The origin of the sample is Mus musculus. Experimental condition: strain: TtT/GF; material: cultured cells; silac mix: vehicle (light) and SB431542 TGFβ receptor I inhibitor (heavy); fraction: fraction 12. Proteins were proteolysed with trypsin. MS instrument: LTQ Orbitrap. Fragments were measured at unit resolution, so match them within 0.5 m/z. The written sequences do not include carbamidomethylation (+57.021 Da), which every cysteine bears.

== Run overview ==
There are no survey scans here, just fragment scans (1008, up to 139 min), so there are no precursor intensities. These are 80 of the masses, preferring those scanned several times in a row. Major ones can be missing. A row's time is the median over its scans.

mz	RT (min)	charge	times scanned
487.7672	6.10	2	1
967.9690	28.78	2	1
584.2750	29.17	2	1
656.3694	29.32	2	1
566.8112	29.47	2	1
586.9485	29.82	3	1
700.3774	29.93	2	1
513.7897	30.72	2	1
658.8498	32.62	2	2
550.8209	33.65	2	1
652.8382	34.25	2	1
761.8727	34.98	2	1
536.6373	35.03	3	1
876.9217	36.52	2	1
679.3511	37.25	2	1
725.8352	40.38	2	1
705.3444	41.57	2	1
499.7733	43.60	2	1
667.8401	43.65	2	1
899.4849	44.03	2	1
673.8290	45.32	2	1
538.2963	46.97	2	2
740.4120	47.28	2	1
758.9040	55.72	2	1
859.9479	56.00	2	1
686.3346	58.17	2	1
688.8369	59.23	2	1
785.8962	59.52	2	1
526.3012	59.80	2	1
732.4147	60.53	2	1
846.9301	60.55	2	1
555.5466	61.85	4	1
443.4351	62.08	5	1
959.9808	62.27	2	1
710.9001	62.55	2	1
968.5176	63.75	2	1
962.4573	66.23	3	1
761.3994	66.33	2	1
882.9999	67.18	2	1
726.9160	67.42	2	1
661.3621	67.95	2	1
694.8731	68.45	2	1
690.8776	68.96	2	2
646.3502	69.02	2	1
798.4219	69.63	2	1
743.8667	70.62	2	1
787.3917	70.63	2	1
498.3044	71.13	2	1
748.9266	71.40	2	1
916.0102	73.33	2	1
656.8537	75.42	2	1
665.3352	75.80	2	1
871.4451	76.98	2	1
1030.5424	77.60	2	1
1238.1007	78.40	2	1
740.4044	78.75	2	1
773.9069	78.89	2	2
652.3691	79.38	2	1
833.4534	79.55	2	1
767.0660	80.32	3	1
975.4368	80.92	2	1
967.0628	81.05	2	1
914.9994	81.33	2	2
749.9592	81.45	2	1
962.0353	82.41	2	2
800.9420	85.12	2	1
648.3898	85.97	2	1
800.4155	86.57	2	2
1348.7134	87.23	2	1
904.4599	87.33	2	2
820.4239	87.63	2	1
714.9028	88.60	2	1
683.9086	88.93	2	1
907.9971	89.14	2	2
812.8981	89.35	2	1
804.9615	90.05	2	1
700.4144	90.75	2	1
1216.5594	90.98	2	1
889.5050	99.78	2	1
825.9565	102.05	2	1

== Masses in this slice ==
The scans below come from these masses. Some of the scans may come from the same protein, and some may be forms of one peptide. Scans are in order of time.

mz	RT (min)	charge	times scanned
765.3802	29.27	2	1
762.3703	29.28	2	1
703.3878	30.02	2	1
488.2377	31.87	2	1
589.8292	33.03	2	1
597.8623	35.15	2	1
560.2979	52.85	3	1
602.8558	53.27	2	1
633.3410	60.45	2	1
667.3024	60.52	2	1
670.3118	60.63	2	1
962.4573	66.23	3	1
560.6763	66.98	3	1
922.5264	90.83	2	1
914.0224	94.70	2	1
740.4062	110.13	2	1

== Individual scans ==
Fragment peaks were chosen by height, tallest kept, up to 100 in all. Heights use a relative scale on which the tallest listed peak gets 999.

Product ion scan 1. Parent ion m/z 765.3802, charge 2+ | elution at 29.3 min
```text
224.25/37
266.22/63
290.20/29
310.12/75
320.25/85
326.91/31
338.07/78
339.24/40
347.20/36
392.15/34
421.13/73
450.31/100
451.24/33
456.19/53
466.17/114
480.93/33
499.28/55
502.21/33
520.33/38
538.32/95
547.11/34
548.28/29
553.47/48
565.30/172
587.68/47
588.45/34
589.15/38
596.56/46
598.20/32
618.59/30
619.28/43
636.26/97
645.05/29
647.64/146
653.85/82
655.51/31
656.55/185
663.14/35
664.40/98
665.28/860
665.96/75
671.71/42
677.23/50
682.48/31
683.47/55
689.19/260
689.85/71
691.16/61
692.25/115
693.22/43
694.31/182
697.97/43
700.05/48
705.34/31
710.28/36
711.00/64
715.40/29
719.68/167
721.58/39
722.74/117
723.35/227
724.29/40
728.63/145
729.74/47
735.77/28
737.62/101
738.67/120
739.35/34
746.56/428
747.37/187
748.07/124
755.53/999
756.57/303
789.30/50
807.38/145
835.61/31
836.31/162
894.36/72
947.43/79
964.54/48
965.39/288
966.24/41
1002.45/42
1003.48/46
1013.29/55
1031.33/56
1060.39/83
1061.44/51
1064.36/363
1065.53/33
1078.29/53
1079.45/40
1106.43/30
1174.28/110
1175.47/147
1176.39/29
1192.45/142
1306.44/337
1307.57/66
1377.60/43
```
Peak identities:
y2 +AK(+6.02) 224.25
y4 +CD 499.28
y5 +H 636.26
y6 +S 723.35
y7 +I 836.31
y8 +E 965.39
y9 +V 1064.36
y10 +Q 1192.45
y11^2+ +H 665.28
b3 +SLH 338.07
b4 +Q 466.17
b5 +V 565.30
b6 +E 694.31
b7 +I 807.38
b8 +S 894.36
b11 +HCD 1306.44
b11^2+ 653.85
b12 +A 1377.60
y5-17 619.28
y6-18 705.34
y8-18 947.43
y10-17 1175.47
b3-18 320.25
b6-17 677.23
b7-18 789.30
a3 310.12
a9 1003.48
y6 iso1 724.29
y8 iso1 966.24
y9 iso1 1065.53
y10-17 iso1 1176.39
b11 iso1 1307.57
Likeliest peptide: SLHQVEISHCDAK(+6.02)
Posterior probability: 99%
Protein: Nischarin (Nisch, Q80TM9)

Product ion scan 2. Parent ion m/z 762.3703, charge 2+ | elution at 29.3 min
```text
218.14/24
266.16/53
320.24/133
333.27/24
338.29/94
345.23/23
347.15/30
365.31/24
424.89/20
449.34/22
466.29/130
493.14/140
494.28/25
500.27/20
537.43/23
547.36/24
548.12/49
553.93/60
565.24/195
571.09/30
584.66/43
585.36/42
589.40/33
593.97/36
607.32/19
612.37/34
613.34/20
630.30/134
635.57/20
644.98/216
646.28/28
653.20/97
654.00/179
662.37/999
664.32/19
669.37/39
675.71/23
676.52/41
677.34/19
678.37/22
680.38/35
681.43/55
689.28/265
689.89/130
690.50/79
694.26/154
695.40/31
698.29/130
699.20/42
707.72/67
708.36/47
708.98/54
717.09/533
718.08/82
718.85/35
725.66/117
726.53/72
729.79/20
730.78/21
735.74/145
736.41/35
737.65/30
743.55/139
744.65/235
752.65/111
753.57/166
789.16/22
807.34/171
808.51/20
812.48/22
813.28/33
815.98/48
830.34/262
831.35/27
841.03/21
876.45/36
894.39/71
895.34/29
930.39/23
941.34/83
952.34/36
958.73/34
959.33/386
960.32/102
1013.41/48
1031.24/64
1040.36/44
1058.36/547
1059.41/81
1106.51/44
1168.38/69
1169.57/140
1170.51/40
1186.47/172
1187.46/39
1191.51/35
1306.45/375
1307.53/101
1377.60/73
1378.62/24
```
Relative to scan 1, the neutral mass is about 6.02 Da lighter. The peaks in common include that scan's b3, b4, b5, b6, b7, b8, b11 and b12. Moved by the same mass: that scan's y2 to 218.14, y4 to 493.14, y5 to 630.30, y6 to 717.09, y7 to 830.34.
Peak identities:
y2 +AK 218.14
y4 +CD 493.14
y5 +H 630.30
y6 +S 717.09
y7 +I 830.34
y8 +E 959.33
y9 +V 1058.36
y10 +Q 1186.47
y11^2+ +H 662.37
b3 +SLH 338.29
b4 +Q 466.29
b5 +V 565.24
b6 +E 694.26
b7 +I 807.34
b8 +S 894.39
b10 +HC 1191.51
b11 +D 1306.45
b12 +A 1377.60
b12^2+ 689.28
y7-17 813.28
y8-18 941.34
y9-18 1040.36
y10-18 1168.38
y11-18^2+ 653.20
b5-18 547.36
b5-17 548.12
b8-18 876.45
b9-18 1013.41
precursor-18^2+ 753.57
y4 iso1 494.28
b6 iso1 695.40
y6 iso1 718.08
b7 iso1 808.51
y7 iso1 831.35
b8 iso1 895.34
y8 iso1 960.32
y9 iso1 1059.41
y10 iso1 1187.46
b11 iso1 1307.53
b12 iso1 1378.62
Likeliest peptide: SLHQVEISHCDAK
Posterior probability: 99%
Protein: Nischarin (Nisch, Q80TM9)

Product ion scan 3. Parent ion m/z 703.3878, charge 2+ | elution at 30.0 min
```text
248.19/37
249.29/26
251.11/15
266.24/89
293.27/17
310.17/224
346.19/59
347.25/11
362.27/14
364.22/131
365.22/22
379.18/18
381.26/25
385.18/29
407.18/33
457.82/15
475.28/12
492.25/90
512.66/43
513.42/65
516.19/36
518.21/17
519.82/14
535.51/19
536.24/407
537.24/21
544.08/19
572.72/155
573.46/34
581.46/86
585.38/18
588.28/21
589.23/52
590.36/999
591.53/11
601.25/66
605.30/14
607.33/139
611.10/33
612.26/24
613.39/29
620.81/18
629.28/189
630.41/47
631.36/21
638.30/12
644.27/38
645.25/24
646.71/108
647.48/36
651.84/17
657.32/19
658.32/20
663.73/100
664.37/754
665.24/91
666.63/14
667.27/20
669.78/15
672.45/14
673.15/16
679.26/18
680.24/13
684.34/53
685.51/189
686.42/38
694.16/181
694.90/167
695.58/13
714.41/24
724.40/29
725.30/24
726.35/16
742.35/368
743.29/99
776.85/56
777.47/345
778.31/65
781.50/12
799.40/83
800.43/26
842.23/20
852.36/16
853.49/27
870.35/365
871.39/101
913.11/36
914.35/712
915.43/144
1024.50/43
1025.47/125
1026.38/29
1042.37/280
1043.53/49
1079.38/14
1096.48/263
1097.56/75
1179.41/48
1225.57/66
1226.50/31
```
Peak identities:
y2 +ER(+6.02) 310.17
y4 +PE 536.24
y5 +A 607.33
y6 +G 664.37
y7 +L 777.47
y8 +H 914.35
y9 +Q 1042.37
y10 +H 1179.41
y10^2+ 590.36
y11^2+ +L 646.71
b3 +ILH 364.22
b4 +Q 492.25
b5 +H 629.28
b6 +L 742.35
b7 +G 799.40
b8 +A 870.35
b10 +PE 1096.48
b11 +E 1225.57
y5-18 589.23
y9-18 1024.50
y9-17 1025.47
y10-18^2+ 581.46
b3-18 346.19
b6-18 724.40
b8-17 853.49
a5 601.25
a6 714.41
precursor-18^2+ 694.16
b3 iso1 365.22
y4 iso1 537.24
b5 iso1 630.41
y6 iso1 665.24
b6 iso1 743.29
y7 iso1 778.31
b7 iso1 800.43
b8 iso1 871.39
y8 iso1 915.43
y9-17 iso1 1026.38
y9 iso1 1043.53
b10 iso1 1097.56
b11 iso1 1226.50
Likeliest peptide: ILHQHLGAPEER(+6.02)
Posterior probability: 99%
Protein: Myoferlin (Myof, Q69ZN7)

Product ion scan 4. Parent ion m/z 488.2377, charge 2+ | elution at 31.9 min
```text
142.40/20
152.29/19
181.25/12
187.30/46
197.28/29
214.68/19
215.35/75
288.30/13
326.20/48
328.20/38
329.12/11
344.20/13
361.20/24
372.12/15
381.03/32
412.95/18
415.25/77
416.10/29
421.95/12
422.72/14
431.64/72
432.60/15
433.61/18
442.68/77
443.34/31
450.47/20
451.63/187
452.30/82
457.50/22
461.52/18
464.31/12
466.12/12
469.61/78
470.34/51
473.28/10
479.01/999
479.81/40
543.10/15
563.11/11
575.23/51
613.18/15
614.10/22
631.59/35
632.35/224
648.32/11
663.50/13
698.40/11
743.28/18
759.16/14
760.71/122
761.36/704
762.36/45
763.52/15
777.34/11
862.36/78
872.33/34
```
Peak identities:
y2 +FR(+6.02) 328.20
y3 +S 415.25
y4 +C 575.23
y5 +G 632.35
y6 +E 761.36
y7 +T 862.36
y7^2+ 431.64
b2-18 197.28
b3-18 326.20
a2 187.30
precursor-18^2+ 479.01
y3 iso1 416.10
y6 iso1 762.36
Likeliest peptide: LTEGCSFR(+6.02)
Posterior probability: 99%
Protein: Small ribosomal subunit protein eS27 (Rps27, Q6ZWU9) (or a close relative)

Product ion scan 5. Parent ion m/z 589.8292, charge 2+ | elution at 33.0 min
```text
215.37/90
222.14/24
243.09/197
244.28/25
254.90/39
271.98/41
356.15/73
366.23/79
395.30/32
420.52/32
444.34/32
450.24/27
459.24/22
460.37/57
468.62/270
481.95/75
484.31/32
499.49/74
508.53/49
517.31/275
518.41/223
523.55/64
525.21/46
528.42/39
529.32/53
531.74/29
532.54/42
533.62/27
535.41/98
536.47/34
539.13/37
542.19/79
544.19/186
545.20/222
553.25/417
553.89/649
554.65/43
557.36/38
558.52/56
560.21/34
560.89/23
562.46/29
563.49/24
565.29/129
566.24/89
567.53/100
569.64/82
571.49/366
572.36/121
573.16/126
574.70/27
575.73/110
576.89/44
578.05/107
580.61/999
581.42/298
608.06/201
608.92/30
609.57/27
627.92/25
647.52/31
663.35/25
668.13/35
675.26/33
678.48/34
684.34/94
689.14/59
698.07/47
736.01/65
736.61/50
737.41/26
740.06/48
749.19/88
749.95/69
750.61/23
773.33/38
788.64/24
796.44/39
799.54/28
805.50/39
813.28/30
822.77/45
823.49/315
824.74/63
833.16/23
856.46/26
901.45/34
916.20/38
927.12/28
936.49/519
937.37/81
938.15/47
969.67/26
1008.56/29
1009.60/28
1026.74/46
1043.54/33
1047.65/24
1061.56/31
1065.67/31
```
Peak identities:
y3 +NVK(+6.02) 366.23
y7 823.49
y8 +L 936.49
y8^2+ 468.62
b2 +LE 243.09
b3 +L 356.15
b5 +SQ 571.49
b7 +NQ 813.28
b5-18 553.25
b7-17 796.44
b9-18 1008.56
precursor-18^2+ 580.61
b5 iso1 572.36
y8 iso1 937.37
Likeliest peptide: LELSQNQNVK(+6.02)
Posterior probability: 99%
Protein: Transferrin receptor protein 1 (Tfrc, Q62351)

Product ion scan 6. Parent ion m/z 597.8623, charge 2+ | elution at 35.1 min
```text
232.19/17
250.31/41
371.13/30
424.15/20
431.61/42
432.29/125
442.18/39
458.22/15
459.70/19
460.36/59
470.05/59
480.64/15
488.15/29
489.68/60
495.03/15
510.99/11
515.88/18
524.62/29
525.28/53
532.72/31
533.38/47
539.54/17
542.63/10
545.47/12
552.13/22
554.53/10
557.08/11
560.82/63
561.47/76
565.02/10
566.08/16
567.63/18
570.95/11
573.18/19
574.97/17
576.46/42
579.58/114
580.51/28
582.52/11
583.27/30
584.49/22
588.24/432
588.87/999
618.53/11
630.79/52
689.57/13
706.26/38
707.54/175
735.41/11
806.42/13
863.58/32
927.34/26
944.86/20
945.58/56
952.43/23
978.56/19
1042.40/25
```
Peak identities:
y2 +PK(+6.02) 250.31
y4 +PL 460.36
y6 +LK(+6.02) 707.54
y8 +GV 863.58
y8^2+ 432.29
y10^2+ +SD 533.38
b5 488.15
b9 945.58
y5-18 576.46
b4-18 371.13
b6-18 583.27
precursor-18^2+ 588.87
Likeliest peptide: ESDGVLK(+6.02)PLPK(+6.02)
Posterior probability: 99%
Protein: Alanine--tRNA ligase, cytoplasmic (Aars1, Q8BGQ7)

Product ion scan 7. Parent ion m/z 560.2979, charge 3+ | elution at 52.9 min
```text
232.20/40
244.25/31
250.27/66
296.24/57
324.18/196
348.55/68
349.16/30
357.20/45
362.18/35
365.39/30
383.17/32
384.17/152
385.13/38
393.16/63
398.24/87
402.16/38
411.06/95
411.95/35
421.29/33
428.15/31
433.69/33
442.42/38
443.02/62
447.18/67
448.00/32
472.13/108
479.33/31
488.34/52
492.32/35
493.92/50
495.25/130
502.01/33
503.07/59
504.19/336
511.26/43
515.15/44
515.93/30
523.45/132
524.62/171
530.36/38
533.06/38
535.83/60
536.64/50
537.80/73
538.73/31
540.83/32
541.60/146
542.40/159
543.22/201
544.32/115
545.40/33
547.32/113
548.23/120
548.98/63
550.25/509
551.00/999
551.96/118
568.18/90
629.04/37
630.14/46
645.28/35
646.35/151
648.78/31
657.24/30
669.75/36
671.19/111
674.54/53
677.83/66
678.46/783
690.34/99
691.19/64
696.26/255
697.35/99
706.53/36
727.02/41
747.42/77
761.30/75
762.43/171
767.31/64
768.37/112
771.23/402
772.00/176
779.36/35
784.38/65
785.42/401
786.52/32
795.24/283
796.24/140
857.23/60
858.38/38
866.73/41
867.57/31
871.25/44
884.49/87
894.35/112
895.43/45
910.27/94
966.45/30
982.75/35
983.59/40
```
Peak identities:
y3 +K(+6.02)PK(+6.02) 384.17
y6 +DGD 671.19
y7 +N 785.42
y8 +V 884.49
y9 +V 983.59
y12^2+ +PFQ 678.46
y13^2+ +W 771.23
b2 +HW 324.18
b4 +PF 568.18
b5 +Q 696.26
b6 +V 795.24
b6^2+ 398.24
b7 +V 894.35
y10-18^2+ 547.32
y13-18^2+ 762.43
b4-18 550.25
y3 iso1 385.13
b5 iso1 697.35
y7 iso1 786.52
b6 iso1 796.24
b7 iso1 895.43
Likeliest peptide: HWPFQVVNDGDK(+6.02)PK(+6.02)
Posterior probability: 99%
Protein: Heat shock 70 kDa protein 1A (Hspa1a, Q61696) (or a close relative)

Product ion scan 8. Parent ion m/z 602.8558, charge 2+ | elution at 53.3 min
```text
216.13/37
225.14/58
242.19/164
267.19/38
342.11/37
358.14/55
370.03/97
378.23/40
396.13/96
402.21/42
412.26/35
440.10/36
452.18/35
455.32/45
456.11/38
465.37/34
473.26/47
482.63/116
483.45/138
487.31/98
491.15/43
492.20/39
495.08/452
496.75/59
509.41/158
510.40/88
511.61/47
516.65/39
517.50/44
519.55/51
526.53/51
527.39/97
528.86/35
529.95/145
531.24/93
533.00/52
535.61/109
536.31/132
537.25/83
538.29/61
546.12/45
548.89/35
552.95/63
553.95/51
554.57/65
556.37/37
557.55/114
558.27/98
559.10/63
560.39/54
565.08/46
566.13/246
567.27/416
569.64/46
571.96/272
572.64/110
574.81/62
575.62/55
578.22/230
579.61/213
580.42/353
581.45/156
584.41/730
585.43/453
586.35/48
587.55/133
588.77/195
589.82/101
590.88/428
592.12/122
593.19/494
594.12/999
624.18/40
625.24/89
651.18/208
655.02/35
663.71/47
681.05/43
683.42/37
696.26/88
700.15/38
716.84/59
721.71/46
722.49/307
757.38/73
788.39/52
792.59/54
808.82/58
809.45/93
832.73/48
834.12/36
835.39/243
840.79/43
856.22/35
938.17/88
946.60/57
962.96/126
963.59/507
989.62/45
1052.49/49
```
Peak identities:
y2 +NK(+6.02) 267.19
y3 +E 396.13
y4 +L 509.41
y5 +A 580.42
y7 +AA 722.49
y9 +QI 963.59
y9^2+ 482.63
b2 +LQ 242.19
b4 +QI 483.45
b8 809.45
y3-18 378.23
y9-17 946.60
b2-17 225.14
b4-18 465.37
b5-18 536.31
b8-17 792.59
a4 455.32
precursor-18^2+ 594.12
y5 iso1 581.45
Likeliest peptide: LQQIAAALENK(+6.02)
Posterior probability: 99%
Protein: Plexin-B2 (Plxnb2, B2RXS4)

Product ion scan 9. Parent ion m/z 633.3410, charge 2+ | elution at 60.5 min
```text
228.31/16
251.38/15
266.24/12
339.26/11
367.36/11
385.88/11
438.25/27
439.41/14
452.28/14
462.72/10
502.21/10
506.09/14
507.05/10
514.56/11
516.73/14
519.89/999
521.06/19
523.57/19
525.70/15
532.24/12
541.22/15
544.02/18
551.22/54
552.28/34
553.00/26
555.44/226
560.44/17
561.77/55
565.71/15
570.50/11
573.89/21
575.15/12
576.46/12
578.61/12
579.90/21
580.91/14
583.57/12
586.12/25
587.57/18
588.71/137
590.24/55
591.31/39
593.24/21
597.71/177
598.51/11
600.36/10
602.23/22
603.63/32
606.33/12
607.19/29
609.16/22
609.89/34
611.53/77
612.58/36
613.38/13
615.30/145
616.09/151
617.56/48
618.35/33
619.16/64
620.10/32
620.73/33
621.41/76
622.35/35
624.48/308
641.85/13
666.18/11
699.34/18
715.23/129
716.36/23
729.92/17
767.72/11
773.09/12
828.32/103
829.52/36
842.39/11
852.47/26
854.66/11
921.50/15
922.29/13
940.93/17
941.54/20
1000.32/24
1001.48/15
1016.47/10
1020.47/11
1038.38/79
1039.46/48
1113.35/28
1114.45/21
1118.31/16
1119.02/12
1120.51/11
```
Peak identities:
y5 715.23
y6 +I 828.32
y7 +L 941.54
y8 +P 1038.38
y8^2+ 519.89
b5 438.25
b6 +I 551.22
b9 +CCE 1000.32
b10 +I 1113.35
y9^2+ or y4 555.44
precursor-18^2+ 624.48
y5 iso1 716.36
y6 iso1 829.52
b9 iso1 1001.48
y8 iso1 1039.46
b10 iso1 1114.45
Likeliest peptide: VGAPLICCEIK(+6.02)
Posterior probability: 99%
Protein: Long-chain-fatty-acid--CoA ligase 4 (Acsl4, Q9QUJ7)

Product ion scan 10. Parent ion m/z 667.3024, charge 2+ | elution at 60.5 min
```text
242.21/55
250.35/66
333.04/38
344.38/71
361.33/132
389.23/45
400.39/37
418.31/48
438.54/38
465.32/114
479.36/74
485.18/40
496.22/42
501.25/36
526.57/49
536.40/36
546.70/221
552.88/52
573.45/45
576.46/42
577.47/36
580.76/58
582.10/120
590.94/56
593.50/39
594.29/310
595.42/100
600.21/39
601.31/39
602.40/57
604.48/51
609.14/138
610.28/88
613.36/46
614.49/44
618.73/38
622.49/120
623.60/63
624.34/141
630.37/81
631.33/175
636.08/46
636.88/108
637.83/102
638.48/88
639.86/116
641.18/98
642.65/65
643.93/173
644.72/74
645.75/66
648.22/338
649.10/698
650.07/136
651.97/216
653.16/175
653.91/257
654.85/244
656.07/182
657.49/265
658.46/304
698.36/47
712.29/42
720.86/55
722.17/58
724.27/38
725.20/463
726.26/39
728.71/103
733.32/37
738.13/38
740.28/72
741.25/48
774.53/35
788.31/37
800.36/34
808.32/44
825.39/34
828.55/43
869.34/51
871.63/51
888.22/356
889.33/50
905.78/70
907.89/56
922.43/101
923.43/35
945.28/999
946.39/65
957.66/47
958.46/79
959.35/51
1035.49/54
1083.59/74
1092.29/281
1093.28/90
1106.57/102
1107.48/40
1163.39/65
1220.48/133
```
Peak identities:
y4 465.32
y5 +E 594.29
y6 +M 725.20
y7 +Y 888.22
y8 +G 945.28
y9 +F 1092.29
y9^2+ 546.70
y10 +A 1163.39
y10^2+ 582.10
y11 +G 1220.48
b3 +IGA 242.21
b4 +F 389.23
b6 +GY 609.14
b7 +M 740.28
b8 +E 869.34
b7-18 722.17
precursor-18^2+ 658.46
y5 iso1 595.42
y6 iso1 726.26
y7 iso1 889.33
y8 iso1 946.39
y9 iso1 1093.28
Likeliest peptide: IGAFGYMECSAK
Posterior probability: 99%
Protein: Transforming protein RhoA (Rhoa, Q9QUI0)

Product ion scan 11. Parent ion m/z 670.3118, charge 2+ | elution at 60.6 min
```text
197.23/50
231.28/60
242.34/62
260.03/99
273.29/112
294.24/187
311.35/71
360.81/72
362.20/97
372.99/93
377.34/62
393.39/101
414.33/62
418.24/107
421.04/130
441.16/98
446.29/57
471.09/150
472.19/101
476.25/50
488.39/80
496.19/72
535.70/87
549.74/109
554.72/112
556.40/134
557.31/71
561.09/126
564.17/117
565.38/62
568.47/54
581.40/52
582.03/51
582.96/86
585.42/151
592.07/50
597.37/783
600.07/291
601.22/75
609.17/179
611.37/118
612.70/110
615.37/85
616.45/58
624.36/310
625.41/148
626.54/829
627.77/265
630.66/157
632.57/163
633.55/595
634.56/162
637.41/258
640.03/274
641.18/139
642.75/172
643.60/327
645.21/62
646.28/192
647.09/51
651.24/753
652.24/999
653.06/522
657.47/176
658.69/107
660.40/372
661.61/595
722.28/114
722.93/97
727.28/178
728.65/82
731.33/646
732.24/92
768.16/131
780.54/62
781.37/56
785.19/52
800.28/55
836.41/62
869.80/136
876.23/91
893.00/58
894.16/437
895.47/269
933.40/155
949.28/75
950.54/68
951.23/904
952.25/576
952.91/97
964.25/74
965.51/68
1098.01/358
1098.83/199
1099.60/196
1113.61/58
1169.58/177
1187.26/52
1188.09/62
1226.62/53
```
Compared with scan 10, the neutral mass is about 6.02 Da heavier. The peaks in common include scan 10's b6. Moved by the same mass: that scan's y4 to 471.09, y5 to 600.07, y6 to 731.33, y7 to 894.16, y8 to 951.23.
Peak identities:
y4 471.09
y5 +E 600.07
y6 +M 731.33
y7 +Y 894.16
y8 +G 951.23
y8^2+ 476.25
y9 +F 1098.01
y9^2+ 549.74
b5 446.29
b6 +Y 609.17
b11 1187.26
y5-18 582.03
y7-18 876.23
b7-18 722.28
a5 418.24
y5 iso1 601.22
y6 iso1 732.24
y8 iso1 952.25
y9 iso1 1098.83
Likeliest peptide: IGAFGYMECSAK(+6.02)
Posterior probability: 99%
Protein: Transforming protein RhoA (Rhoa, Q9QUI0)

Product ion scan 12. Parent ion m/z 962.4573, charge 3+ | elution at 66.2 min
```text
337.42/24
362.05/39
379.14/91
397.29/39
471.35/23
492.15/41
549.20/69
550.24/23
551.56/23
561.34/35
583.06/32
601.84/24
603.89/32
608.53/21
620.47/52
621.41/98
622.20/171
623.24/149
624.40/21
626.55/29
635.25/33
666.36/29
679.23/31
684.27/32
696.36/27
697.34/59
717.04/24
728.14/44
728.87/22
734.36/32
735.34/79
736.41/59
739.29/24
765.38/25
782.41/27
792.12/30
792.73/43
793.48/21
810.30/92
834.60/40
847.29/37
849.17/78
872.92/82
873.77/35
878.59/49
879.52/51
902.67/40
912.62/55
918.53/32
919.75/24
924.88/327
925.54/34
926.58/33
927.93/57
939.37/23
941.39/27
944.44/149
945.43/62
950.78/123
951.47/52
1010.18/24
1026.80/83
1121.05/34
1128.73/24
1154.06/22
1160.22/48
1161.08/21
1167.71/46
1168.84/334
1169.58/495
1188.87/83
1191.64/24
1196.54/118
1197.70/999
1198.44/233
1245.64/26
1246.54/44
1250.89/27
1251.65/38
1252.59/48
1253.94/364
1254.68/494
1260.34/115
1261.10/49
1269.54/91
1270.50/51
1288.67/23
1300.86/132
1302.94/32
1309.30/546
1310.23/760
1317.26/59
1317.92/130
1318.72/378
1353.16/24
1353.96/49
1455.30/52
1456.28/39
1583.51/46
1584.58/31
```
Peak identities:
y5 561.34
y10 1269.54
y13 +QSV 1583.51
y17^2+ 1026.80
y20^2+ +PGM 1168.84
y21^2+ +G 1197.70
y22^2+ +I 1253.94
y23^2+ +Q 1317.92
y24^3+ +H 924.88
b3 +IHQ 379.14
b4 +I 492.15
b5 +G 549.20
b21^2+ 1191.64
b22^2+ +H 1260.34
b23^2+ +G 1288.67
b24^2+ +E 1353.16
y23-18^2+ 1309.30
y21-18^2+ or y21-17^2+ 1188.87
b5 iso1 550.24
y10 iso1 1270.50
y13 iso1 1584.58
Likeliest peptide: IHQIGPGMVQQIQSVCMECQGHGER(+6.02)
Posterior probability: 99%
Protein: DnaJ homolog subfamily A member 1 (Dnaja1, P63037)

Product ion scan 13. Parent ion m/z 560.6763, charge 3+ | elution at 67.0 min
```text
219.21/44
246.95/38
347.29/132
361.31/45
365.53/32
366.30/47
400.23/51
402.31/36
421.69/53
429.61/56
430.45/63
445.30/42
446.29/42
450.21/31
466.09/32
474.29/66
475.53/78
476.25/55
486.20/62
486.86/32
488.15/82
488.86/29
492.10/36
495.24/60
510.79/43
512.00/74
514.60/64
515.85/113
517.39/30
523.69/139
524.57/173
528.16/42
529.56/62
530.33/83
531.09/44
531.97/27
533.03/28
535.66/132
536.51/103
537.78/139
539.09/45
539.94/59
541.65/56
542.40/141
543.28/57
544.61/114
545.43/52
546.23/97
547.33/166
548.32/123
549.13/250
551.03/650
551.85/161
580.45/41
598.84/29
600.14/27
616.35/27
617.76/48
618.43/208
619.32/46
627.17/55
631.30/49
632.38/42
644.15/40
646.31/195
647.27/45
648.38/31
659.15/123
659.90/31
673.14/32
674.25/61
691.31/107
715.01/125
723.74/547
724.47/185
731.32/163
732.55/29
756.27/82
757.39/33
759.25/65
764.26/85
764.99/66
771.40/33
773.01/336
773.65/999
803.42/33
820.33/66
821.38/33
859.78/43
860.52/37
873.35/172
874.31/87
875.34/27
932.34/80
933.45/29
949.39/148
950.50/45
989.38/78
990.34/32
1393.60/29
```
Peak identities:
y3 +LK(+6.02)K(+6.02) 400.23
y4 +F 547.33
y5 +A 618.43
y6 +I 731.32
y7 +E 860.52
y8^2+ +E 495.24
y11^2+ +SLQ 659.15
y12^2+ +E 723.74
y13^2+ +V 773.65
y13^3+ 515.85
b4 450.21
b6 +LQ 691.31
b7 +E 820.33
b8 +E 949.39
b12 1393.60
y4-17 530.33
y12-18^2+ 715.01
b5-17 546.23
b8-17 932.34
b13^2+ or y13-18^2+ 764.26
y5 iso1 619.32
b7 iso1 821.38
b8-17 iso1 933.45
b8 iso1 950.50
Likeliest peptide: K(+6.02)VESLQEEIAFLK(+6.02)K(+6.02)
Posterior probability: 99%
Protein: Vimentin (Vim, P20152)

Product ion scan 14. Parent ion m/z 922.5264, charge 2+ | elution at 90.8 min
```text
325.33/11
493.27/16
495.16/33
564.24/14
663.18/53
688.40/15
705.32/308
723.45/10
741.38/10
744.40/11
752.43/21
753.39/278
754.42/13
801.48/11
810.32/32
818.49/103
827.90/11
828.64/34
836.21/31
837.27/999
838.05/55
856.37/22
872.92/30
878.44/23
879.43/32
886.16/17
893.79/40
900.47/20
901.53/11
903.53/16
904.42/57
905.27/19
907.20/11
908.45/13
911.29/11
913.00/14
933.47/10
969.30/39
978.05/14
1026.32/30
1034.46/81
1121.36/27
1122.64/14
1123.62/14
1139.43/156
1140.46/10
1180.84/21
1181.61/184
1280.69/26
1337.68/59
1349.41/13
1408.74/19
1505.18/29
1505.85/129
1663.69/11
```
Peak identities: none
Likeliest peptide: none found

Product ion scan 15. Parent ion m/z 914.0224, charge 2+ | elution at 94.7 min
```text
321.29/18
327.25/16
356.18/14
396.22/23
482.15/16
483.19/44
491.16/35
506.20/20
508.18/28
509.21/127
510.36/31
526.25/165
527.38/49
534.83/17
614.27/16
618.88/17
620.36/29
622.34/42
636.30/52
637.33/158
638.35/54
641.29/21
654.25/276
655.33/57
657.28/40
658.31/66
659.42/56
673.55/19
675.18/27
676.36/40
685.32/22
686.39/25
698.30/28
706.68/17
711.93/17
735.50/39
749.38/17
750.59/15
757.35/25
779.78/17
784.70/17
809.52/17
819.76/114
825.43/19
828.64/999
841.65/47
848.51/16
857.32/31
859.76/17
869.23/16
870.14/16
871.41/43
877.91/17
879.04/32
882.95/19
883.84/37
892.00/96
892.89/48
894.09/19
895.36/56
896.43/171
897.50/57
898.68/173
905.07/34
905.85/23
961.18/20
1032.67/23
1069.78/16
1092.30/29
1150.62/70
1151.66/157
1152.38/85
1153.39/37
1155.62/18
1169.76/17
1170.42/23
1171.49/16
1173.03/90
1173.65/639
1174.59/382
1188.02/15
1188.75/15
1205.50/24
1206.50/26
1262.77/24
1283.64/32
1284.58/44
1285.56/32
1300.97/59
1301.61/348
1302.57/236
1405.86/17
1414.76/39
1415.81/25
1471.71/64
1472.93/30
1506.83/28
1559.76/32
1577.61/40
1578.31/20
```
Peak identities:
y6 622.34
y7 +I 735.50
y11 1173.65
y12 +Q 1301.61
y13 +I 1414.76
y14 +G 1471.71
y16^2+ +PS 828.64
b6 526.25
b7 +Q 654.25
b12 1205.50
b15 +SLT 1506.83
b16 +A 1577.61
y12-18 1283.64
y16-18^2+ 819.76
b5-17 396.22
b6-18 508.18
b6-17 509.21
b7-18 636.30
b7-17 637.33
b16-18 1559.76
precursor-18^2+ 905.07
b6-17 iso1 510.36
b6 iso1 527.38
b7-17 iso1 638.35
b7 iso1 655.33
y11 iso1 1174.59
y12 iso1 1302.57
y13 iso1 1415.81
Likeliest peptide: GNPSGIQPDLLISLTAPK(+6.02)
Posterior probability: 98%
Protein: NAD(P)H-hydrate epimerase (Naxe, Q8K4Z3)

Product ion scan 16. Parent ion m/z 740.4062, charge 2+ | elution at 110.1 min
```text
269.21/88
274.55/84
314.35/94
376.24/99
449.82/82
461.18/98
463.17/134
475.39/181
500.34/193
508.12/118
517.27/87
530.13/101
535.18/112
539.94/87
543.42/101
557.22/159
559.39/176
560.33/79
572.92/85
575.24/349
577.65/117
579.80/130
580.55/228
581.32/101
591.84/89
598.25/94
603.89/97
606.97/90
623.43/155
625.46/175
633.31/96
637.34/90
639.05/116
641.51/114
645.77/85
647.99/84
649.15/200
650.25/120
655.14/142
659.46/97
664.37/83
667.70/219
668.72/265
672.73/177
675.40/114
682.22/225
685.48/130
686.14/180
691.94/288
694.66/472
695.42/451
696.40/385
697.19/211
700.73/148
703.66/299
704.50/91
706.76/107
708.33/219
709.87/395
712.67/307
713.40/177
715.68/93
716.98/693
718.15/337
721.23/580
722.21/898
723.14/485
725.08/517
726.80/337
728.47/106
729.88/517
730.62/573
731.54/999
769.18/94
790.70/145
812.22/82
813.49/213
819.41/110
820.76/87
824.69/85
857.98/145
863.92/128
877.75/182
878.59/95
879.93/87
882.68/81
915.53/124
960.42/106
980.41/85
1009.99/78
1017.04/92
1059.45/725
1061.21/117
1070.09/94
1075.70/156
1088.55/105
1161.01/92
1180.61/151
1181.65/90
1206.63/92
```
Peak identities:
y4 500.34
y6 +NA 685.48
y7 +Q 813.49
y8 +F 960.42
y10 +YG 1180.61
b4 463.17
b9 980.41
b11 +IL 1206.63
precursor-18^2+ 731.54
y10 iso1 1181.65
Likeliest peptide: LGEYGFQNAILVR
Posterior probability: 35%
Protein: Albumin (ALB, P02769, Bos taurus), a common contaminant, if the peptide is right

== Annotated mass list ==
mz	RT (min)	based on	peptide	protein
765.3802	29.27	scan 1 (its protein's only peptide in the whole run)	SLHQVEISHCDAK(+6.02)	Nisch (rests on one peptide)
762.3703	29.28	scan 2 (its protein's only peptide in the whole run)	SLHQVEISHCDAK	Nisch (rests on one peptide)
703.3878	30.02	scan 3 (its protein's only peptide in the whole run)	ILHQHLGAPEER(+6.02)	Myof (rests on one peptide)
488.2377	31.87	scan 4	LTEGCSFR(+6.02)	Rps27 (or a close relative)
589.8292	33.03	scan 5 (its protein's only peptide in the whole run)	LELSQNQNVK(+6.02)	Tfrc (rests on one peptide)
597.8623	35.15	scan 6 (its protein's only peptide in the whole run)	ESDGVLK(+6.02)PLPK(+6.02)	Aars1 (rests on one peptide)
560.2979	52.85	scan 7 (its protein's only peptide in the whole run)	HWPFQVVNDGDK(+6.02)PK(+6.02)	Hspa1a (or a close relative) (rests on one peptide)
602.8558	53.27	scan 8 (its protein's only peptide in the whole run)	LQQIAAALENK(+6.02)	Plxnb2 (rests on one peptide)
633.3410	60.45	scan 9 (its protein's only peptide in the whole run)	VGAPLICCEIK(+6.02)	Acsl4 (rests on one peptide)
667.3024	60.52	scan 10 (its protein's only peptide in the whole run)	IGAFGYMECSAK	Rhoa (rests on one peptide)
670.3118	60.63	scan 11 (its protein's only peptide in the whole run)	IGAFGYMECSAK(+6.02)	Rhoa (rests on one peptide)
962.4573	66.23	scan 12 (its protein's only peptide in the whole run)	IHQIGPGMVQQIQSVCMECQGHGER(+6.02)	Dnaja1 (rests on one peptide)
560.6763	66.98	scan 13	K(+6.02)VESLQEEIAFLK(+6.02)K(+6.02)	Vim
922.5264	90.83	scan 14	unknown	-
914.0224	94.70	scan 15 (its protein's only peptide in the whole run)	GNPSGIQPDLLISLTAPK(+6.02)	Naxe (rests on one peptide)
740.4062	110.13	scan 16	LGEYGFQNAILVR (only a guess)	ALB of Bos taurus, a contaminant, if the peptide is right